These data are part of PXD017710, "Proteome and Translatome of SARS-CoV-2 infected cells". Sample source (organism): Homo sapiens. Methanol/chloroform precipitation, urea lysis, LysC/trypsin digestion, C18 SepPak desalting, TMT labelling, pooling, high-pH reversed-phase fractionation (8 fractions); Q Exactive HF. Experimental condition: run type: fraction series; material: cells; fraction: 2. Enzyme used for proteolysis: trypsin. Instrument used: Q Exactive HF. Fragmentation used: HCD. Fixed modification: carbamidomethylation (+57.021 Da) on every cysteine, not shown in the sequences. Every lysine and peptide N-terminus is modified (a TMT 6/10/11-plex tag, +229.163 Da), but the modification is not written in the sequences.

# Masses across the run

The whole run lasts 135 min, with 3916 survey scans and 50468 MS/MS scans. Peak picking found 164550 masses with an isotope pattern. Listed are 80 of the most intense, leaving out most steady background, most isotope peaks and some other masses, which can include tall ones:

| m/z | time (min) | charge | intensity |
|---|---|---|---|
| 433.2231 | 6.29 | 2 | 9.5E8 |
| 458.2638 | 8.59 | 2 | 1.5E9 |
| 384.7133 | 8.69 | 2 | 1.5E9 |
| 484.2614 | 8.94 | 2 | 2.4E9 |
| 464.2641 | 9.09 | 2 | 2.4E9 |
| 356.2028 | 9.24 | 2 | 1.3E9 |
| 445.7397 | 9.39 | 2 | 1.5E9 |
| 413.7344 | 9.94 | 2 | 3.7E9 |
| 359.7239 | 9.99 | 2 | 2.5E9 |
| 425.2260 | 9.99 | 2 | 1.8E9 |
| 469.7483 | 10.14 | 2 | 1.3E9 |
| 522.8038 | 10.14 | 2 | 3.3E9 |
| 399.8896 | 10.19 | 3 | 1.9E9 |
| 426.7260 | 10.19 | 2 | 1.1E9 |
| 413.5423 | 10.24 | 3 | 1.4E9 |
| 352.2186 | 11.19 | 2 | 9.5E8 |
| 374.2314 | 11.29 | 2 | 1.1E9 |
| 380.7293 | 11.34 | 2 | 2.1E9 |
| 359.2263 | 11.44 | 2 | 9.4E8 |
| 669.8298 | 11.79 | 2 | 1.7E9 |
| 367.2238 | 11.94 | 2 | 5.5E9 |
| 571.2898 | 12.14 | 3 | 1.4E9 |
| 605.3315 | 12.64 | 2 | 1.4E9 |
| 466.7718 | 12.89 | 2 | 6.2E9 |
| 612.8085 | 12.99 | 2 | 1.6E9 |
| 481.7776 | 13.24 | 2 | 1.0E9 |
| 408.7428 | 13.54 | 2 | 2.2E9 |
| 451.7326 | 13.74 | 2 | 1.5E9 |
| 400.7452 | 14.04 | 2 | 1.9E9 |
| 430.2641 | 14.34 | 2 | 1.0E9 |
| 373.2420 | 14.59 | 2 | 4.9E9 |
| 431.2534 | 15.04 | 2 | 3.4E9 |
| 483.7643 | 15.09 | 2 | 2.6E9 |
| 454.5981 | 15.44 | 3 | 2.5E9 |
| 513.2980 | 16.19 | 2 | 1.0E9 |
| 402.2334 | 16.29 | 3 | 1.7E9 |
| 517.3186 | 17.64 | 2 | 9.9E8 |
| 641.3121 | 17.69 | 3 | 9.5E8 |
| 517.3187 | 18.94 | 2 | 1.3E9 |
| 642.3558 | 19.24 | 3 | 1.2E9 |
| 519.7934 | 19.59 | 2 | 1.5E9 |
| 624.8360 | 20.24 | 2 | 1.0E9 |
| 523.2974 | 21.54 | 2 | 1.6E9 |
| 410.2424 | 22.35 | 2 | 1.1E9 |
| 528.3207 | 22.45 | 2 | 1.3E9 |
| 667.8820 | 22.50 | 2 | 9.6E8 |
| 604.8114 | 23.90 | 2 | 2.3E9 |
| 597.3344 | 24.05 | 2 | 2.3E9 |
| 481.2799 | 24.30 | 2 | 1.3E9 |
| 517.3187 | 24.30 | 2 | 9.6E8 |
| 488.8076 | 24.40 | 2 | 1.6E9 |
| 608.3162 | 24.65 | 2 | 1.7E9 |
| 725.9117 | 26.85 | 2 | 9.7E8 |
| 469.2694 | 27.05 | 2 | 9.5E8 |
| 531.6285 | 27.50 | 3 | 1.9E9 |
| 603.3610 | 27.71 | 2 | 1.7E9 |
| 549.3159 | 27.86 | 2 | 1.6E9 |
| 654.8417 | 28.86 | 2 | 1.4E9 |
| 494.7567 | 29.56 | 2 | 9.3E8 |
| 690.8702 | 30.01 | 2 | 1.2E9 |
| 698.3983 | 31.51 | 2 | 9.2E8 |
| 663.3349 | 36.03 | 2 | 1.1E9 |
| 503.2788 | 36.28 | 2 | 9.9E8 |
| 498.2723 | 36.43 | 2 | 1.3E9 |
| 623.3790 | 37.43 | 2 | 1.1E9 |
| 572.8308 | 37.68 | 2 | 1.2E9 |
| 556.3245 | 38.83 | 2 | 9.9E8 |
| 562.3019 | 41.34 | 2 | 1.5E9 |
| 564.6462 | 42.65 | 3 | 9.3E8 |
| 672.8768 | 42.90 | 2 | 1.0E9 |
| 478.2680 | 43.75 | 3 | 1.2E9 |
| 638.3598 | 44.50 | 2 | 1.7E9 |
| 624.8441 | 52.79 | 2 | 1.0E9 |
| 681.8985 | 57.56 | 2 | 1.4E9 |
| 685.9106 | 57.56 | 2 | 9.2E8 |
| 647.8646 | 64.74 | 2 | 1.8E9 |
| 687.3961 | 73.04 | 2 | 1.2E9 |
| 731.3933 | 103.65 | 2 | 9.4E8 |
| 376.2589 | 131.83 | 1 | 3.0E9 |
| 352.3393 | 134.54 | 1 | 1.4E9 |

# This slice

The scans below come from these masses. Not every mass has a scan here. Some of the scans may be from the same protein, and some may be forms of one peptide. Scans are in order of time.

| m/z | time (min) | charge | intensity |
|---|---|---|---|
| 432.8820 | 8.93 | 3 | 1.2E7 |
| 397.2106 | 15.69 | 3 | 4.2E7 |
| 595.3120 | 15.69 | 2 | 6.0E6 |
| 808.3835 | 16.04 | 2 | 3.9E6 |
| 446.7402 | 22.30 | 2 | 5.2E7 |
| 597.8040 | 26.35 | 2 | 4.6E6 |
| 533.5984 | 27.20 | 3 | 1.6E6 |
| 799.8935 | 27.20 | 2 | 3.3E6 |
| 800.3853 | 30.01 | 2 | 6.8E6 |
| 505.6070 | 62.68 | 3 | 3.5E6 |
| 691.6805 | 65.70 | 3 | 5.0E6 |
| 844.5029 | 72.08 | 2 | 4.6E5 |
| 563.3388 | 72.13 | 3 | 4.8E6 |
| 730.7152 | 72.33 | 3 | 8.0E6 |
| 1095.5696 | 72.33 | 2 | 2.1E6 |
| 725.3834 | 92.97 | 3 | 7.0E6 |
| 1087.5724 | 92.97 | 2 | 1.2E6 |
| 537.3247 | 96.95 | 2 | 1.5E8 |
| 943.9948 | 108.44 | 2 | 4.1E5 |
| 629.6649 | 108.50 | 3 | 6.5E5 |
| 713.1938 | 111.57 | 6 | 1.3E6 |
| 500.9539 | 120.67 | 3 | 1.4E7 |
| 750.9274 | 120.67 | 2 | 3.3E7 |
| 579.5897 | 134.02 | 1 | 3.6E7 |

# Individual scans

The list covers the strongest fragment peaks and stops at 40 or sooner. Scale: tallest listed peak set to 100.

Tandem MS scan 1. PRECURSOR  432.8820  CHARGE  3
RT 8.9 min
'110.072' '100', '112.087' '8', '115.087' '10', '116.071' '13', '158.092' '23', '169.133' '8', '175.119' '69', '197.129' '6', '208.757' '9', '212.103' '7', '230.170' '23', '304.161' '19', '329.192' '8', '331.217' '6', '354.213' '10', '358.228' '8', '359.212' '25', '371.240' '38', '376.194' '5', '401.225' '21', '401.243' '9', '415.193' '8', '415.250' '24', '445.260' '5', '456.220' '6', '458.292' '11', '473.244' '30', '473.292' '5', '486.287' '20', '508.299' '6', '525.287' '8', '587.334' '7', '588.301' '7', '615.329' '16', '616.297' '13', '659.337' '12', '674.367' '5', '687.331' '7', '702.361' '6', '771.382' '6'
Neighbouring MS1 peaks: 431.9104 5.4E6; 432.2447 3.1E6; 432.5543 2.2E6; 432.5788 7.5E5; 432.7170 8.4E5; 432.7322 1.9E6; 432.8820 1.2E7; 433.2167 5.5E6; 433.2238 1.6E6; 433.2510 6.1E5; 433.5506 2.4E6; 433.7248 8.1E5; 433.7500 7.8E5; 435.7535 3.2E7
Fragment assignments: 175.119: y1; 376.194: y3; 473.244: y4; 359.212: b1; 616.297: b3; 687.331: b4; 158.092: y1-NH3; 456.220: y4-NH3; 331.217: a1; 588.301: a3; 659.337: a4; 212.103: internal PN; 110.072: immonium H; 112.087: immonium R-NH3; 230.170: tag ion
Shortlist:
1. EPCAHPNSR - 99%

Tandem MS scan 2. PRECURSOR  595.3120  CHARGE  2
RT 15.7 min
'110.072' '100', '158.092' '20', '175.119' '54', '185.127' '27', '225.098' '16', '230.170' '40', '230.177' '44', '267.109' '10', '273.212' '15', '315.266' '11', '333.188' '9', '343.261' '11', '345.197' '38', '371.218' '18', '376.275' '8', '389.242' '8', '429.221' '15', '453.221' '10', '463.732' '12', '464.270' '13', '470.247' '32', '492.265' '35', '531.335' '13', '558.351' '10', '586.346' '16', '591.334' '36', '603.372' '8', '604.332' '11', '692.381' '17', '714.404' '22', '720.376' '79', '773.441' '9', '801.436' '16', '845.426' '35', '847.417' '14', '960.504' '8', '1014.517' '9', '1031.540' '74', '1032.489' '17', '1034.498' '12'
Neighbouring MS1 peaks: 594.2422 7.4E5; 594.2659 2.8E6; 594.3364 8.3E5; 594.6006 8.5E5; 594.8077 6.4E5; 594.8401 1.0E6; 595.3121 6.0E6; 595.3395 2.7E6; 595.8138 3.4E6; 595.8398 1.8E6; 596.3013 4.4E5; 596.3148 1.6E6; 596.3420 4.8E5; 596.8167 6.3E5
Fragment assignments: 175.119: y1; 333.188: y3; 470.247: y4; 845.426: y7; 345.197: b1; 492.265: b2; 591.334: b3; 720.376: b4; 429.221: b5(2+); 158.092: y1-NH3; 453.221: y4-NH3; 463.732: b6-H2O(2+); 464.270: a2; 692.381: a4; 225.098: internal HS; 267.109: internal EH; 110.072: immonium H; 230.170: tag ion
Shortlist:
1. DFVEHSAR - 99%

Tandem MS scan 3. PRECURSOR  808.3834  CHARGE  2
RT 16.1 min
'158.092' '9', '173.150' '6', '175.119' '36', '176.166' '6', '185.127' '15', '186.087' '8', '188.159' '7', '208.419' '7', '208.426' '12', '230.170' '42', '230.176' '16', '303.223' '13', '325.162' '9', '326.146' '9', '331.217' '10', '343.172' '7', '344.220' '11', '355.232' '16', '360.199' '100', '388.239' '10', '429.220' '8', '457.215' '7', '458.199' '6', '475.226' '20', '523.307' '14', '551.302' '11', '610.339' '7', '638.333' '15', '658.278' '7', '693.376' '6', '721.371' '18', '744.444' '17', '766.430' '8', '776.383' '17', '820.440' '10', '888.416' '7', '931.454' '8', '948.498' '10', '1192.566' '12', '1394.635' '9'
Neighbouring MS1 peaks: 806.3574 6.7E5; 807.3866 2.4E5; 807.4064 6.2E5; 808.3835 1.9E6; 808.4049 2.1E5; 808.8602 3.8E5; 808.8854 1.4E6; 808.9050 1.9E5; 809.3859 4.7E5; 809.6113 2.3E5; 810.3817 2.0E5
Fragment assignments: 175.119: y1; 360.199: y3; 475.226: y4; 331.217: b1; 388.239: b2; 551.302: b3; 638.333: b4; 158.092: y1-NH3; 343.172: y3-NH3; 457.215: y4-H2O; 458.199: y4-NH3; 721.371: b5-CH4SO; 820.440: b6-CH4SO; 948.498: b7-CH4SO; 1192.566: b9-CH4SO; 303.223: a1; 523.307: a3; 610.339: a4; 776.383: precursor-CH4SO(2+); 186.087: internal GQ; 230.170: tag ion
Shortlist:
1. TGYSM[+15.9949]VQEN[+0.9840]GQR - 99%

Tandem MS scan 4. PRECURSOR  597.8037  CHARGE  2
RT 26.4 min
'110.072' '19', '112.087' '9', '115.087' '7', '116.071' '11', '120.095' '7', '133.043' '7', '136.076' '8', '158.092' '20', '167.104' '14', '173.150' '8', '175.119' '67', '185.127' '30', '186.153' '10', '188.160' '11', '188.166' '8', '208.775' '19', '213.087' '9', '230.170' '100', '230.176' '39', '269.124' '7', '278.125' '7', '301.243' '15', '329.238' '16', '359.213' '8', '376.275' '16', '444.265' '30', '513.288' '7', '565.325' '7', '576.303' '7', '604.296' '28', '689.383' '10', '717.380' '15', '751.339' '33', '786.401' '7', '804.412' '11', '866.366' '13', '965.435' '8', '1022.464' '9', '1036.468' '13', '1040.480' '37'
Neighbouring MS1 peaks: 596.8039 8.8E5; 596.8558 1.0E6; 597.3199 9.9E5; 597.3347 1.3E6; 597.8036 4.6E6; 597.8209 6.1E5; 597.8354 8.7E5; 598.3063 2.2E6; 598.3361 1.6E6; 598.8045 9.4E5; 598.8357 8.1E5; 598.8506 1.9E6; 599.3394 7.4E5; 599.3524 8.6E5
Fragment assignments: 175.119: y1; 751.339: y6; 866.366: y7; 329.238: b1; 444.265: b2; 604.296: b3; 717.380: b4; 804.412: b5; 158.092: y1-NH3; 786.401: b5-H2O; 301.243: a1; 576.303: a3; 689.383: a4; 112.087: immonium R-NH3; 133.043: immonium C(cam); 230.170: tag ion
Shortlist:
1. VDCLSSER - 99%

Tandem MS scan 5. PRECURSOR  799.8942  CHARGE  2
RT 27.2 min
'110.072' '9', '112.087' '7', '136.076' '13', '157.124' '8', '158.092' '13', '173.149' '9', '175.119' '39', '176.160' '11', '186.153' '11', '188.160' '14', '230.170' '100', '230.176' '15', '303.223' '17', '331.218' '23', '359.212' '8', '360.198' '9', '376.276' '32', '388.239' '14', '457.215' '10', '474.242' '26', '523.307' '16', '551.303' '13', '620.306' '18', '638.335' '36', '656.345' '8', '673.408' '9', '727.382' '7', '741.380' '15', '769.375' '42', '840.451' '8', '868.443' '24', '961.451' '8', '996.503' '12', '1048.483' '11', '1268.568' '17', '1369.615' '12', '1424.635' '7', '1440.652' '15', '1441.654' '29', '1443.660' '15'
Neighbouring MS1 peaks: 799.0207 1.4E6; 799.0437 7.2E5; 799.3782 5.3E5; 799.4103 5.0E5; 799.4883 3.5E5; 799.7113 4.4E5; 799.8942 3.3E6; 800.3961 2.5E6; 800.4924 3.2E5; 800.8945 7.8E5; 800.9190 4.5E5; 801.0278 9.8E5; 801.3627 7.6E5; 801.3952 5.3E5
Against scan 3, the neutral mass is about 16.98 Da lighter. The peaks in common include that scan's b1, b2, b3, b4, y1 and y3.
Fragment assignments: 175.119: y1; 360.198: y3; 474.242: y4; 961.451: y8; 1048.483: y9; 1268.568: y11; 331.218: b1; 388.239: b2; 551.303: b3; 638.335: b4; 769.375: b5; 868.443: b6; 996.503: b7; 158.092: y1-NH3; 457.215: y4-NH3; 303.223: a1; 523.307: a3; 741.380: a5; 840.451: a6; 112.087: immonium R-NH3; 136.076: immonium Y; 230.170: tag ion
Shortlist:
1. TGYSMVQENGQR - 99%

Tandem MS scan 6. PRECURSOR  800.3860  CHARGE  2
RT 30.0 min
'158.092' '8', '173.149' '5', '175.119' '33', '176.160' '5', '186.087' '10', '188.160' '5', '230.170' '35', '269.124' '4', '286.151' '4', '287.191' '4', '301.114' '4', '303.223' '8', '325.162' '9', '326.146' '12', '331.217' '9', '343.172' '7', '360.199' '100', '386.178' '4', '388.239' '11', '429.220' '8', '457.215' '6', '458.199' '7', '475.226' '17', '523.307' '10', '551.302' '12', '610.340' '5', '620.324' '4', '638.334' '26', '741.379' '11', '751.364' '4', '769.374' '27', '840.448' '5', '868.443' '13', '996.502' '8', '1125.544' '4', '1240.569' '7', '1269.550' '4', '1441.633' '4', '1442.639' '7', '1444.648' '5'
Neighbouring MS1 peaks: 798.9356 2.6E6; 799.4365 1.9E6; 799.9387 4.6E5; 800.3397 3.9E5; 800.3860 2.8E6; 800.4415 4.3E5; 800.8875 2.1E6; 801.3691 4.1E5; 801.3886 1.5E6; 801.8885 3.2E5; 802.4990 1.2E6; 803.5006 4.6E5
Relative to scan 5, the neutral mass is about 0.98 Da heavier. Recurring here: that scan's b2, b3, b4, b5, b6, b7, y1 and y3. Shifted by that mass: that scan's y4 to 475.226, y11 to 1269.550.
Fragment assignments: 175.119: y1; 360.199: y3; 475.226: y4; 1269.550: y11; 331.217: b1; 388.239: b2; 551.302: b3; 638.334: b4; 769.374: b5; 868.443: b6; 996.502: b7; 1125.544: b8; 1240.569: b9; 158.092: y1-NH3; 286.151: y2-NH3; 343.172: y3-NH3; 457.215: y4-H2O; 458.199: y4-NH3; 620.324: b4-H2O; 751.364: b5-H2O; 303.223: a1; 523.307: a3; 610.340: a4; 741.379: a5; 840.448: a6; 186.087: internal GQ; 301.114: internal N[+0.9840]GQ; 230.170: tag ion
Shortlist:
1. TGYSMVQEN[+0.9840]GQR - 99%

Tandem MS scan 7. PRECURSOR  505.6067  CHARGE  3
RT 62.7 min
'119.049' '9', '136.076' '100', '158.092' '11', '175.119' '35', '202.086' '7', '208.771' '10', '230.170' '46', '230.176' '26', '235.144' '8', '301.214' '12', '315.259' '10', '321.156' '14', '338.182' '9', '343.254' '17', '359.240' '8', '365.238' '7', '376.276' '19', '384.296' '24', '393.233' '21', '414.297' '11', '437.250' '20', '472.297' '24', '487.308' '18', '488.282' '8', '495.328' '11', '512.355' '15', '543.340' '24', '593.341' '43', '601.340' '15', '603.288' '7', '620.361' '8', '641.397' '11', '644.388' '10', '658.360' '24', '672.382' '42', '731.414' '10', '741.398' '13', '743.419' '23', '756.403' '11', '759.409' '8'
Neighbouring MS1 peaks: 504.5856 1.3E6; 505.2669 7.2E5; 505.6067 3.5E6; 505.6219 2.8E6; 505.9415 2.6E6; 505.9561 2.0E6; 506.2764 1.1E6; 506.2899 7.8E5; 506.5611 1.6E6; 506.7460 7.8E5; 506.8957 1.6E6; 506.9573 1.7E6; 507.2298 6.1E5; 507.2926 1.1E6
Fragment assignments: 175.119: y1; 338.182: y2; 437.250: y3; 593.341: y5; 756.403: y6; 343.254: b1; 472.297: b2; 601.340: b3; 658.360: b4; 759.409: b5; 158.092: y1-NH3; 321.156: y2-NH3; 741.398: b5-H2O; 315.259: a1; 731.414: a5; 136.076: immonium Y; 230.170: tag ion
Shortlist:
1. IEEGTYGVVYR - 99%

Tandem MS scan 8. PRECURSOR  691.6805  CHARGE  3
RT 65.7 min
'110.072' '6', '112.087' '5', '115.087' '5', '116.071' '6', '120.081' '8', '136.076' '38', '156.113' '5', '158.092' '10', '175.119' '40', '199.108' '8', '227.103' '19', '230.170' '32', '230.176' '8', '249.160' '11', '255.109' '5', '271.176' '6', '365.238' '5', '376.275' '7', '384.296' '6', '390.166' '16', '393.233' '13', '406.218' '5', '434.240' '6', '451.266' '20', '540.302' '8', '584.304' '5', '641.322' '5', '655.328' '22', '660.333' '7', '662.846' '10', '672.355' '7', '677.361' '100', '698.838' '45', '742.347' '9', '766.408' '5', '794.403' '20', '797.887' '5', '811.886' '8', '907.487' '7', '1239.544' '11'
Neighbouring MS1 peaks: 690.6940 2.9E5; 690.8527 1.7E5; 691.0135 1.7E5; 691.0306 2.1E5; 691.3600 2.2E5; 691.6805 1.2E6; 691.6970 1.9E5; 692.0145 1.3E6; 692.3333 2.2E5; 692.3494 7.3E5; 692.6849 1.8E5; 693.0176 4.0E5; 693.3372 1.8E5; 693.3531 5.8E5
Fragment assignments: 175.119: y1; 451.266: y3; 677.361: y5; 393.233: b1; 540.302: b2; 655.328: b3; 406.218: b4(2+); 584.304: b7(2+); 641.322: b8(2+); 698.838: b9(2+); 811.886: b11(2+); 158.092: y1-NH3; 271.176: y2-NH3; 434.240: y3-NH3; 660.333: y5-NH3; 794.403: b4-NH3; 907.487: b5-NH3; 365.238: a1; 199.108: internal PE-CO; 227.103: internal PE; 390.166: internal PEY; 112.087: immonium R-NH3; 120.081: immonium F; 136.076: immonium Y; 230.170: tag ion
Shortlist:
1. YFDRINENDPEYIR - 99%

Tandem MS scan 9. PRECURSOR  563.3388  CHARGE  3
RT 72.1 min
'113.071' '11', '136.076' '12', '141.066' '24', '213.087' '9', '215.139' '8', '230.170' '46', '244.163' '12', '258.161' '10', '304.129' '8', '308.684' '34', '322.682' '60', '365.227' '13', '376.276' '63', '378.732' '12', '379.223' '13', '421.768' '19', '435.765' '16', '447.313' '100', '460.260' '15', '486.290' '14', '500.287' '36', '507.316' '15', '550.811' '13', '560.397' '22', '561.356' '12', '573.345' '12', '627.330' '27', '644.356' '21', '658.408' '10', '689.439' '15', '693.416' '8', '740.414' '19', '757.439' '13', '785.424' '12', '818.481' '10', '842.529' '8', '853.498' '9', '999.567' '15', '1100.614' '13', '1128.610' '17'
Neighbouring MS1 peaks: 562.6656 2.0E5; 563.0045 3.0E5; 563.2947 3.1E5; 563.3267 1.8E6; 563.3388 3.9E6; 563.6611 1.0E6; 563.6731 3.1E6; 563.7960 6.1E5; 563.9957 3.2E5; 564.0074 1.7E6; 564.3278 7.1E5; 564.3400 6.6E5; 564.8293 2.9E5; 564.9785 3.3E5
Fragment assignments: 376.276: y1; 447.313: y2; 560.397: y3; 689.439: y4; 818.481: y5; 258.161: b2(2+); 644.356: b3; 322.682: b3(2+); 757.439: b4; 379.223: b4(2+); 435.765: b5(2+); 999.567: b6; 500.287: b6(2+); 1128.610: b7; 627.330: b3-NH3; 740.414: b4-NH3; 853.498: b5-NH3; 1100.614: a7; 230.170: tag ion
Shortlist:
1. REEILEEIAK - 99%

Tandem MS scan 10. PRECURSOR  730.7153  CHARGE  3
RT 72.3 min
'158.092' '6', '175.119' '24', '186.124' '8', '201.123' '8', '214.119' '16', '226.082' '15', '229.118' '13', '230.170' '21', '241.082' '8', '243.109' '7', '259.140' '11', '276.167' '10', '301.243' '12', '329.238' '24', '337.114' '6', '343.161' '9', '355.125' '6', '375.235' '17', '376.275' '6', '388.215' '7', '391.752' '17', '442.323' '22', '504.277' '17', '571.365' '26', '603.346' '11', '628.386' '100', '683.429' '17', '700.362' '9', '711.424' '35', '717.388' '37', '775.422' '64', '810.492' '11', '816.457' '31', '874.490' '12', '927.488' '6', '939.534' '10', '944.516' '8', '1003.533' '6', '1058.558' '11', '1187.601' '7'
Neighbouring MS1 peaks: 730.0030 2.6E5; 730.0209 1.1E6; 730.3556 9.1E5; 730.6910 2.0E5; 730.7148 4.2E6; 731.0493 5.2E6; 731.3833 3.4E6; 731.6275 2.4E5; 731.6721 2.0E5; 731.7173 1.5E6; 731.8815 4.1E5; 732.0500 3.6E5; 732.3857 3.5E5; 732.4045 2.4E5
Fragment assignments: 175.119: y1; 276.167: y2; 375.235: y3; 504.277: y4; 603.346: y5; 717.388: y6; 816.457: y7; 944.516: y8; 1058.558: y9; 1187.601: y10; 329.238: b1; 442.323: b2; 571.365: b3; 628.386: b4; 775.422: b5; 874.490: b6; 1003.533: b7; 158.092: y1-NH3; 259.140: y2-NH3; 700.362: y6-NH3; 927.488: y8-NH3; 711.424: b5-CH4SO; 810.492: b6-CH4SO; 939.534: b7-CH4SO; 301.243: a1; 186.124: internal VN-CO; 201.123: internal VT; 214.119: internal VN; 229.118: internal VE; 243.109: internal NQ; 343.161: internal NVE; 230.170: tag ion
Shortlist:
1. VLEGM[+15.9949]VEENQVNVEVTR - 99%

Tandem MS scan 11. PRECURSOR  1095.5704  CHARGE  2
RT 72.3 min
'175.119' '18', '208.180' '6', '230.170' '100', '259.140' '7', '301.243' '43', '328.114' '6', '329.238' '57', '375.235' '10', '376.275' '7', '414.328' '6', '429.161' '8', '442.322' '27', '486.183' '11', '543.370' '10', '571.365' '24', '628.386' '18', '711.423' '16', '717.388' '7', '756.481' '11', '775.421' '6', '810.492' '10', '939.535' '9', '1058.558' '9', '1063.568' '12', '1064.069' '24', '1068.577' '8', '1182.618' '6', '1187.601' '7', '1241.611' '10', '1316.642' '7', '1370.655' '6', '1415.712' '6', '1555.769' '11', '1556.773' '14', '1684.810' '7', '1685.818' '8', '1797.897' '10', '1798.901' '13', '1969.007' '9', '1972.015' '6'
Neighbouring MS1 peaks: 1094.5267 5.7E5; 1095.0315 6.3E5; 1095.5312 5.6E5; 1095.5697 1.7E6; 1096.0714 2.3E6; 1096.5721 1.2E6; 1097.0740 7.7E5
Same neutral mass as scan 10, in a different charge state and at about the same time. Shared peaks include that scan's b3, b4, b5, y1, y3, y6, y9 and y10.
Fragment assignments: 175.119: y1; 375.235: y3; 717.388: y6; 1058.558: y9; 1187.601: y10; 1316.642: y11; 1415.712: y12; 329.238: b1; 442.322: b2; 571.365: b3; 628.386: b4; 775.421: b5; 259.140: y2-NH3; 1555.769: y14-CH4SO; 1684.810: y15-CH4SO; 711.423: b5-CH4SO; 810.492: b6-CH4SO; 939.535: b7-CH4SO; 1068.577: b8-CH4SO; 1182.618: b9-CH4SO; 1797.897: b14-H2O; 301.243: a1; 414.328: a2; 543.370: a3; 1063.568: precursor-CH4SO(2+); 230.170: tag ion; 1064.069: precursor-CH4SO(2+) 13C; 1556.773: y14-CH4SO 13C; 1685.818: y15-CH4SO 13C; 1798.901: b14-H2O 13C
Shortlist:
1. VLEGM[+15.9949]VEENQVNVEVTR - 99%

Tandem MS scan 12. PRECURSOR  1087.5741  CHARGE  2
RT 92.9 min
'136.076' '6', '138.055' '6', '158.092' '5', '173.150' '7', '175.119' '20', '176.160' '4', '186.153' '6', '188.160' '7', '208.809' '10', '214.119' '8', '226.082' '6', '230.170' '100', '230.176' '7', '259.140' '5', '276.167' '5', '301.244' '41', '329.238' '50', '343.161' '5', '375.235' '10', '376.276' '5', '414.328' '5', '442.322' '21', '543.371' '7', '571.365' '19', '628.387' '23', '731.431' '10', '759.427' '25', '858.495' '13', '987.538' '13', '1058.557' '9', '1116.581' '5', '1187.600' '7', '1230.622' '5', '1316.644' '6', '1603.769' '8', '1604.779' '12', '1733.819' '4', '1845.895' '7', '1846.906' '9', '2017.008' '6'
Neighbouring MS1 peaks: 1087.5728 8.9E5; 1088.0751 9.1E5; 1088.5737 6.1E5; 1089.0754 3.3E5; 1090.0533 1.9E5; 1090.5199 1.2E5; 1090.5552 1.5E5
Against scan 10, this peptide measures about 15.99 Da lighter. Shared peaks include that scan's b2, b3, b4, y1, y2, y3, y9 and y10. Moved by the same mass: scan 10's b5 to 759.427, b6 to 858.495, b7 to 987.538.
Fragment assignments: 175.119: y1; 276.167: y2; 375.235: y3; 1058.557: y9; 1187.600: y10; 1316.644: y11; 1603.769: y14; 1845.895: y16; 329.238: b1; 442.322: b2; 571.365: b3; 628.387: b4; 759.427: b5; 858.495: b6; 987.538: b7; 1116.581: b8; 1230.622: b9; 158.092: y1-NH3; 259.140: y2-NH3; 301.244: a1; 414.328: a2; 543.371: a3; 731.431: a5; 214.119: internal VN; 343.161: internal NVE; 230.170: tag ion; 1604.779: y14 13C; 1846.906: y16 13C
Shortlist:
1. VLEGMVEENQVNVEVTR - 99%

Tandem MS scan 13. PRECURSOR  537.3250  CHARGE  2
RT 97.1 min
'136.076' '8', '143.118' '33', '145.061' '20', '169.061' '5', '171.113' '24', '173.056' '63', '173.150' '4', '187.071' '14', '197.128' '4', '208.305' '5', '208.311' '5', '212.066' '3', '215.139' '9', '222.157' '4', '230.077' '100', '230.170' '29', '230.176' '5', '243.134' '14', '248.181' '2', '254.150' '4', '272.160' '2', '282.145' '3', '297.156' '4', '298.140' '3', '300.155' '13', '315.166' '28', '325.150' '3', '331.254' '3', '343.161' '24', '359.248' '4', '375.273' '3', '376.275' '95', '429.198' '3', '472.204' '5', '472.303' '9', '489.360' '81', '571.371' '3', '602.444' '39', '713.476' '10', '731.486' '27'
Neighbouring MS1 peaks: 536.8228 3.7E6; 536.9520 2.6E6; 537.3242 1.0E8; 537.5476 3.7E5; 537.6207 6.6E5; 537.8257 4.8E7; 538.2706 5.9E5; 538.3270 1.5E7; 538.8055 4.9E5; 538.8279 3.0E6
Fragment assignments: no ion series assigned
Shortlist: not identified

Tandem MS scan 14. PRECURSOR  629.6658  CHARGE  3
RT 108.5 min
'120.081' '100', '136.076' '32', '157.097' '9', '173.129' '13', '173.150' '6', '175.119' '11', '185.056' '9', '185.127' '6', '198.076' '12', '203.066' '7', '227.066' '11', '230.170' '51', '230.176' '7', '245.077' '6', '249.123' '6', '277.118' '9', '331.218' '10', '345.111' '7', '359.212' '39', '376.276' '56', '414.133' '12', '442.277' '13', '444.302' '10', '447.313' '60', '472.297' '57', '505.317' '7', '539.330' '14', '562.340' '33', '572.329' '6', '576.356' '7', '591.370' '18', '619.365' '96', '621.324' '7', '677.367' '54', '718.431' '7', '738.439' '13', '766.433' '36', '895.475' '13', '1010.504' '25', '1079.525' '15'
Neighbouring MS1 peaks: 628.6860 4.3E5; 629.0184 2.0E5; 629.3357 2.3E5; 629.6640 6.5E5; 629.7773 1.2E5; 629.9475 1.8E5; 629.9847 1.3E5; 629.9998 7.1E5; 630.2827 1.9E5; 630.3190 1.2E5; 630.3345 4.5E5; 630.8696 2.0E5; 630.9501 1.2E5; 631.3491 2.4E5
Fragment assignments: 376.276: y1; 447.313: y2; 562.340: y3; 677.367: y4; 359.212: b1; 472.297: b2; 619.365: b3; 766.433: b4; 895.475: b5; 1010.504: b6; 1079.525: b7-H2O; 331.218: a1; 444.302: a2; 591.370: a3; 738.439: a4; 185.056: internal DS-H2O; 203.066: internal DS; 227.066: internal ED-H2O; 245.077: internal ED; 249.123: internal FE-CO; 277.118: internal FE; 120.081: immonium F; 230.170: tag ion
Shortlist:
1. ELFFEDSIDDAK - 99%

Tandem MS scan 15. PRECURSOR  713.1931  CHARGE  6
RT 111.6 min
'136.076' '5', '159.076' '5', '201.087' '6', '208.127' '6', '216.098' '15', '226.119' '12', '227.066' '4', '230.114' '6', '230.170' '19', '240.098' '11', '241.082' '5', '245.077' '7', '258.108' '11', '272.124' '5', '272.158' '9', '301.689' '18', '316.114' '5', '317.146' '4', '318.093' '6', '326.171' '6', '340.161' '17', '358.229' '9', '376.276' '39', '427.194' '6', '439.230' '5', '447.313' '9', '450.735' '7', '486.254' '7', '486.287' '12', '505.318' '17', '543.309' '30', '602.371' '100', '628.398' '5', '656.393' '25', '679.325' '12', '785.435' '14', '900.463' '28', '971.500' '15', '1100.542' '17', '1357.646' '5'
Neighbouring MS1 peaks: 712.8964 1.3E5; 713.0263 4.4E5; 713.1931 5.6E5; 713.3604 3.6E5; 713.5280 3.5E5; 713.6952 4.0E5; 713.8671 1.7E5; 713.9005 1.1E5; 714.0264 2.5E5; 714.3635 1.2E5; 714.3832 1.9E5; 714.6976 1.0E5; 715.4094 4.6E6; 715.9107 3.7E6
Fragment assignments: 376.276: y1; 505.318: y2; 602.371: y3; 301.689: y3(2+); 358.229: b1; 486.287: b2; 543.309: b3; 656.393: b4; 785.435: b5; 900.463: b6; 971.500: b7; 1100.542: b8; 1357.646: b10; 628.398: a4; 159.076: internal AS; 201.087: internal AE; 216.098: internal SQ; 226.119: internal PQ; 227.066: internal ED-H2O; 230.114: internal QT; 240.098: internal EQ-H2O; 245.077: internal ED; 258.108: internal EQ; 316.114: internal EDA; 317.146: internal SQT; 318.093: internal SDD; 326.171: internal VPE; 340.161: internal PQN; 427.194: internal SPQN; 439.230: internal PQNV; 230.170: tag ion
Shortlist:
1. QQGLEDAEQELLSDDASSVSQIQSQTQSPQNVPEK selected as M+2 - 80%

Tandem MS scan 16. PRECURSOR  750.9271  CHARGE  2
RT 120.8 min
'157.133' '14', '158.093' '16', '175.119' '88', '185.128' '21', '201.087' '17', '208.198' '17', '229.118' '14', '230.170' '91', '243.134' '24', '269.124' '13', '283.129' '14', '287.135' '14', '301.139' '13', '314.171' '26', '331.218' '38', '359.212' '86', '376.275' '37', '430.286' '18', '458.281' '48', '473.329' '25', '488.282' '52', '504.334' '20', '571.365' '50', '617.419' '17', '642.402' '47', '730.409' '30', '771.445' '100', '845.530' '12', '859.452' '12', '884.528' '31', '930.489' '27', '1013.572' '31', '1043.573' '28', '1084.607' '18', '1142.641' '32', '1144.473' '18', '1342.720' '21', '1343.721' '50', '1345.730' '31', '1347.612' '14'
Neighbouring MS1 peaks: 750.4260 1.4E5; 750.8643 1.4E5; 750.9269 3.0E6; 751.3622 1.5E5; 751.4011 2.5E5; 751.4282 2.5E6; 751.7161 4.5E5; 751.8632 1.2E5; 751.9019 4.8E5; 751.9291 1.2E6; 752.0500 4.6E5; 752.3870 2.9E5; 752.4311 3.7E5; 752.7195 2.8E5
Fragment assignments: 175.119: y1; 488.282: y4; 730.409: y6; 859.452: y7; 930.489: y8; 1043.573: y9; 1142.641: y10; 359.212: b1; 458.281: b2; 571.365: b3; 642.402: b4; 771.445: b5; 884.528: b6; 1013.572: b7; 1084.607: b8; 158.093: y1-NH3; 287.135: y2-NH3; 331.218: a1; 430.286: a2; 157.133: internal LA-CO; 185.128: internal LA; 201.087: internal AE; 243.134: internal EL; 314.171: internal LAE; 230.170: tag ion
Shortlist:
1. EVLAELEALER - 99%

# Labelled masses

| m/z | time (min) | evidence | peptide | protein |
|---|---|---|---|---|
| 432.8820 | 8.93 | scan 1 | EPCAHPNSR | PCK2 (or a close relative) |
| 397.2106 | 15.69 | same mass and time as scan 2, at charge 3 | DFVEHSAR | PCK2 |
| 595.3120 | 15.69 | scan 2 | DFVEHSAR | PCK2 |
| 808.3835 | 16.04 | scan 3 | TGYSM[+15.9949]VQEN[+0.9840]GQR | RBM47 |
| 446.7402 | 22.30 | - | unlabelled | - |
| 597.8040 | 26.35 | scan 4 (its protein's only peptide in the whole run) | VDCLSSER | DLGAP5 (rests on one peptide) |
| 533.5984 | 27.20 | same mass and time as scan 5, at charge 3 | TGYSMVQENGQR | RBM47 |
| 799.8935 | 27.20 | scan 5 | TGYSMVQENGQR | RBM47 |
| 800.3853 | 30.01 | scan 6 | TGYSMVQEN[+0.9840]GQR | RBM47 |
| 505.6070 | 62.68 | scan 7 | IEEGTYGVVYR | CDK11A (or a close relative) |
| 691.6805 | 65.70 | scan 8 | YFDRINENDPEYIR | ADD3 |
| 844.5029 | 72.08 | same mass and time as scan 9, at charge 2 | REEILEEIAK | RBM47 |
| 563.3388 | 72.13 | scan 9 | REEILEEIAK | RBM47 |
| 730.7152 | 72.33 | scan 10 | VLEGM[+15.9949]VEENQVNVEVTR | DSG2 |
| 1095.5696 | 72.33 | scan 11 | VLEGM[+15.9949]VEENQVNVEVTR | DSG2 |
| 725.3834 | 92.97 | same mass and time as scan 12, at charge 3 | VLEGMVEENQVNVEVTR | DSG2 |
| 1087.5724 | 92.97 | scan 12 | VLEGMVEENQVNVEVTR | DSG2 |
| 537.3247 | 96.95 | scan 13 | unlabelled | - |
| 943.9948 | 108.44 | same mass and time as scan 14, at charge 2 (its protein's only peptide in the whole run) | ELFFEDSIDDAK | CNOT8 (rests on one peptide) |
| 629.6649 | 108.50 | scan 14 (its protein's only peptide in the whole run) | ELFFEDSIDDAK | CNOT8 (rests on one peptide) |
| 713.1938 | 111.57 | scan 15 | QQGLEDAEQELLSDDASSVSQIQSQTQSPQNVPEK selected as M+2 (uncertain) | ADD3, if the peptide is right |
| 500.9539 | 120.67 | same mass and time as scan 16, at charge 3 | EVLAELEALER | PCK2 |
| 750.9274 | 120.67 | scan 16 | EVLAELEALER | PCK2 |
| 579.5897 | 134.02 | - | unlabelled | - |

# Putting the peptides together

- Scans 1, 2 and 16: 3 peptides of Phosphoenolpyruvate carboxykinase [GTP], mitochondrial (PCK2, Q16822). These scans cover residues 46-53, 415-423 and 625-635 of its 640 residues. 1 of the peptides could also come from a close relative.
- Scans 3, 5, 6 and 9: 2 peptides of RNA-binding protein 47 (RBM47, A0AV96). These scans cover residues 42-53 and 164-173 of its 593 residues.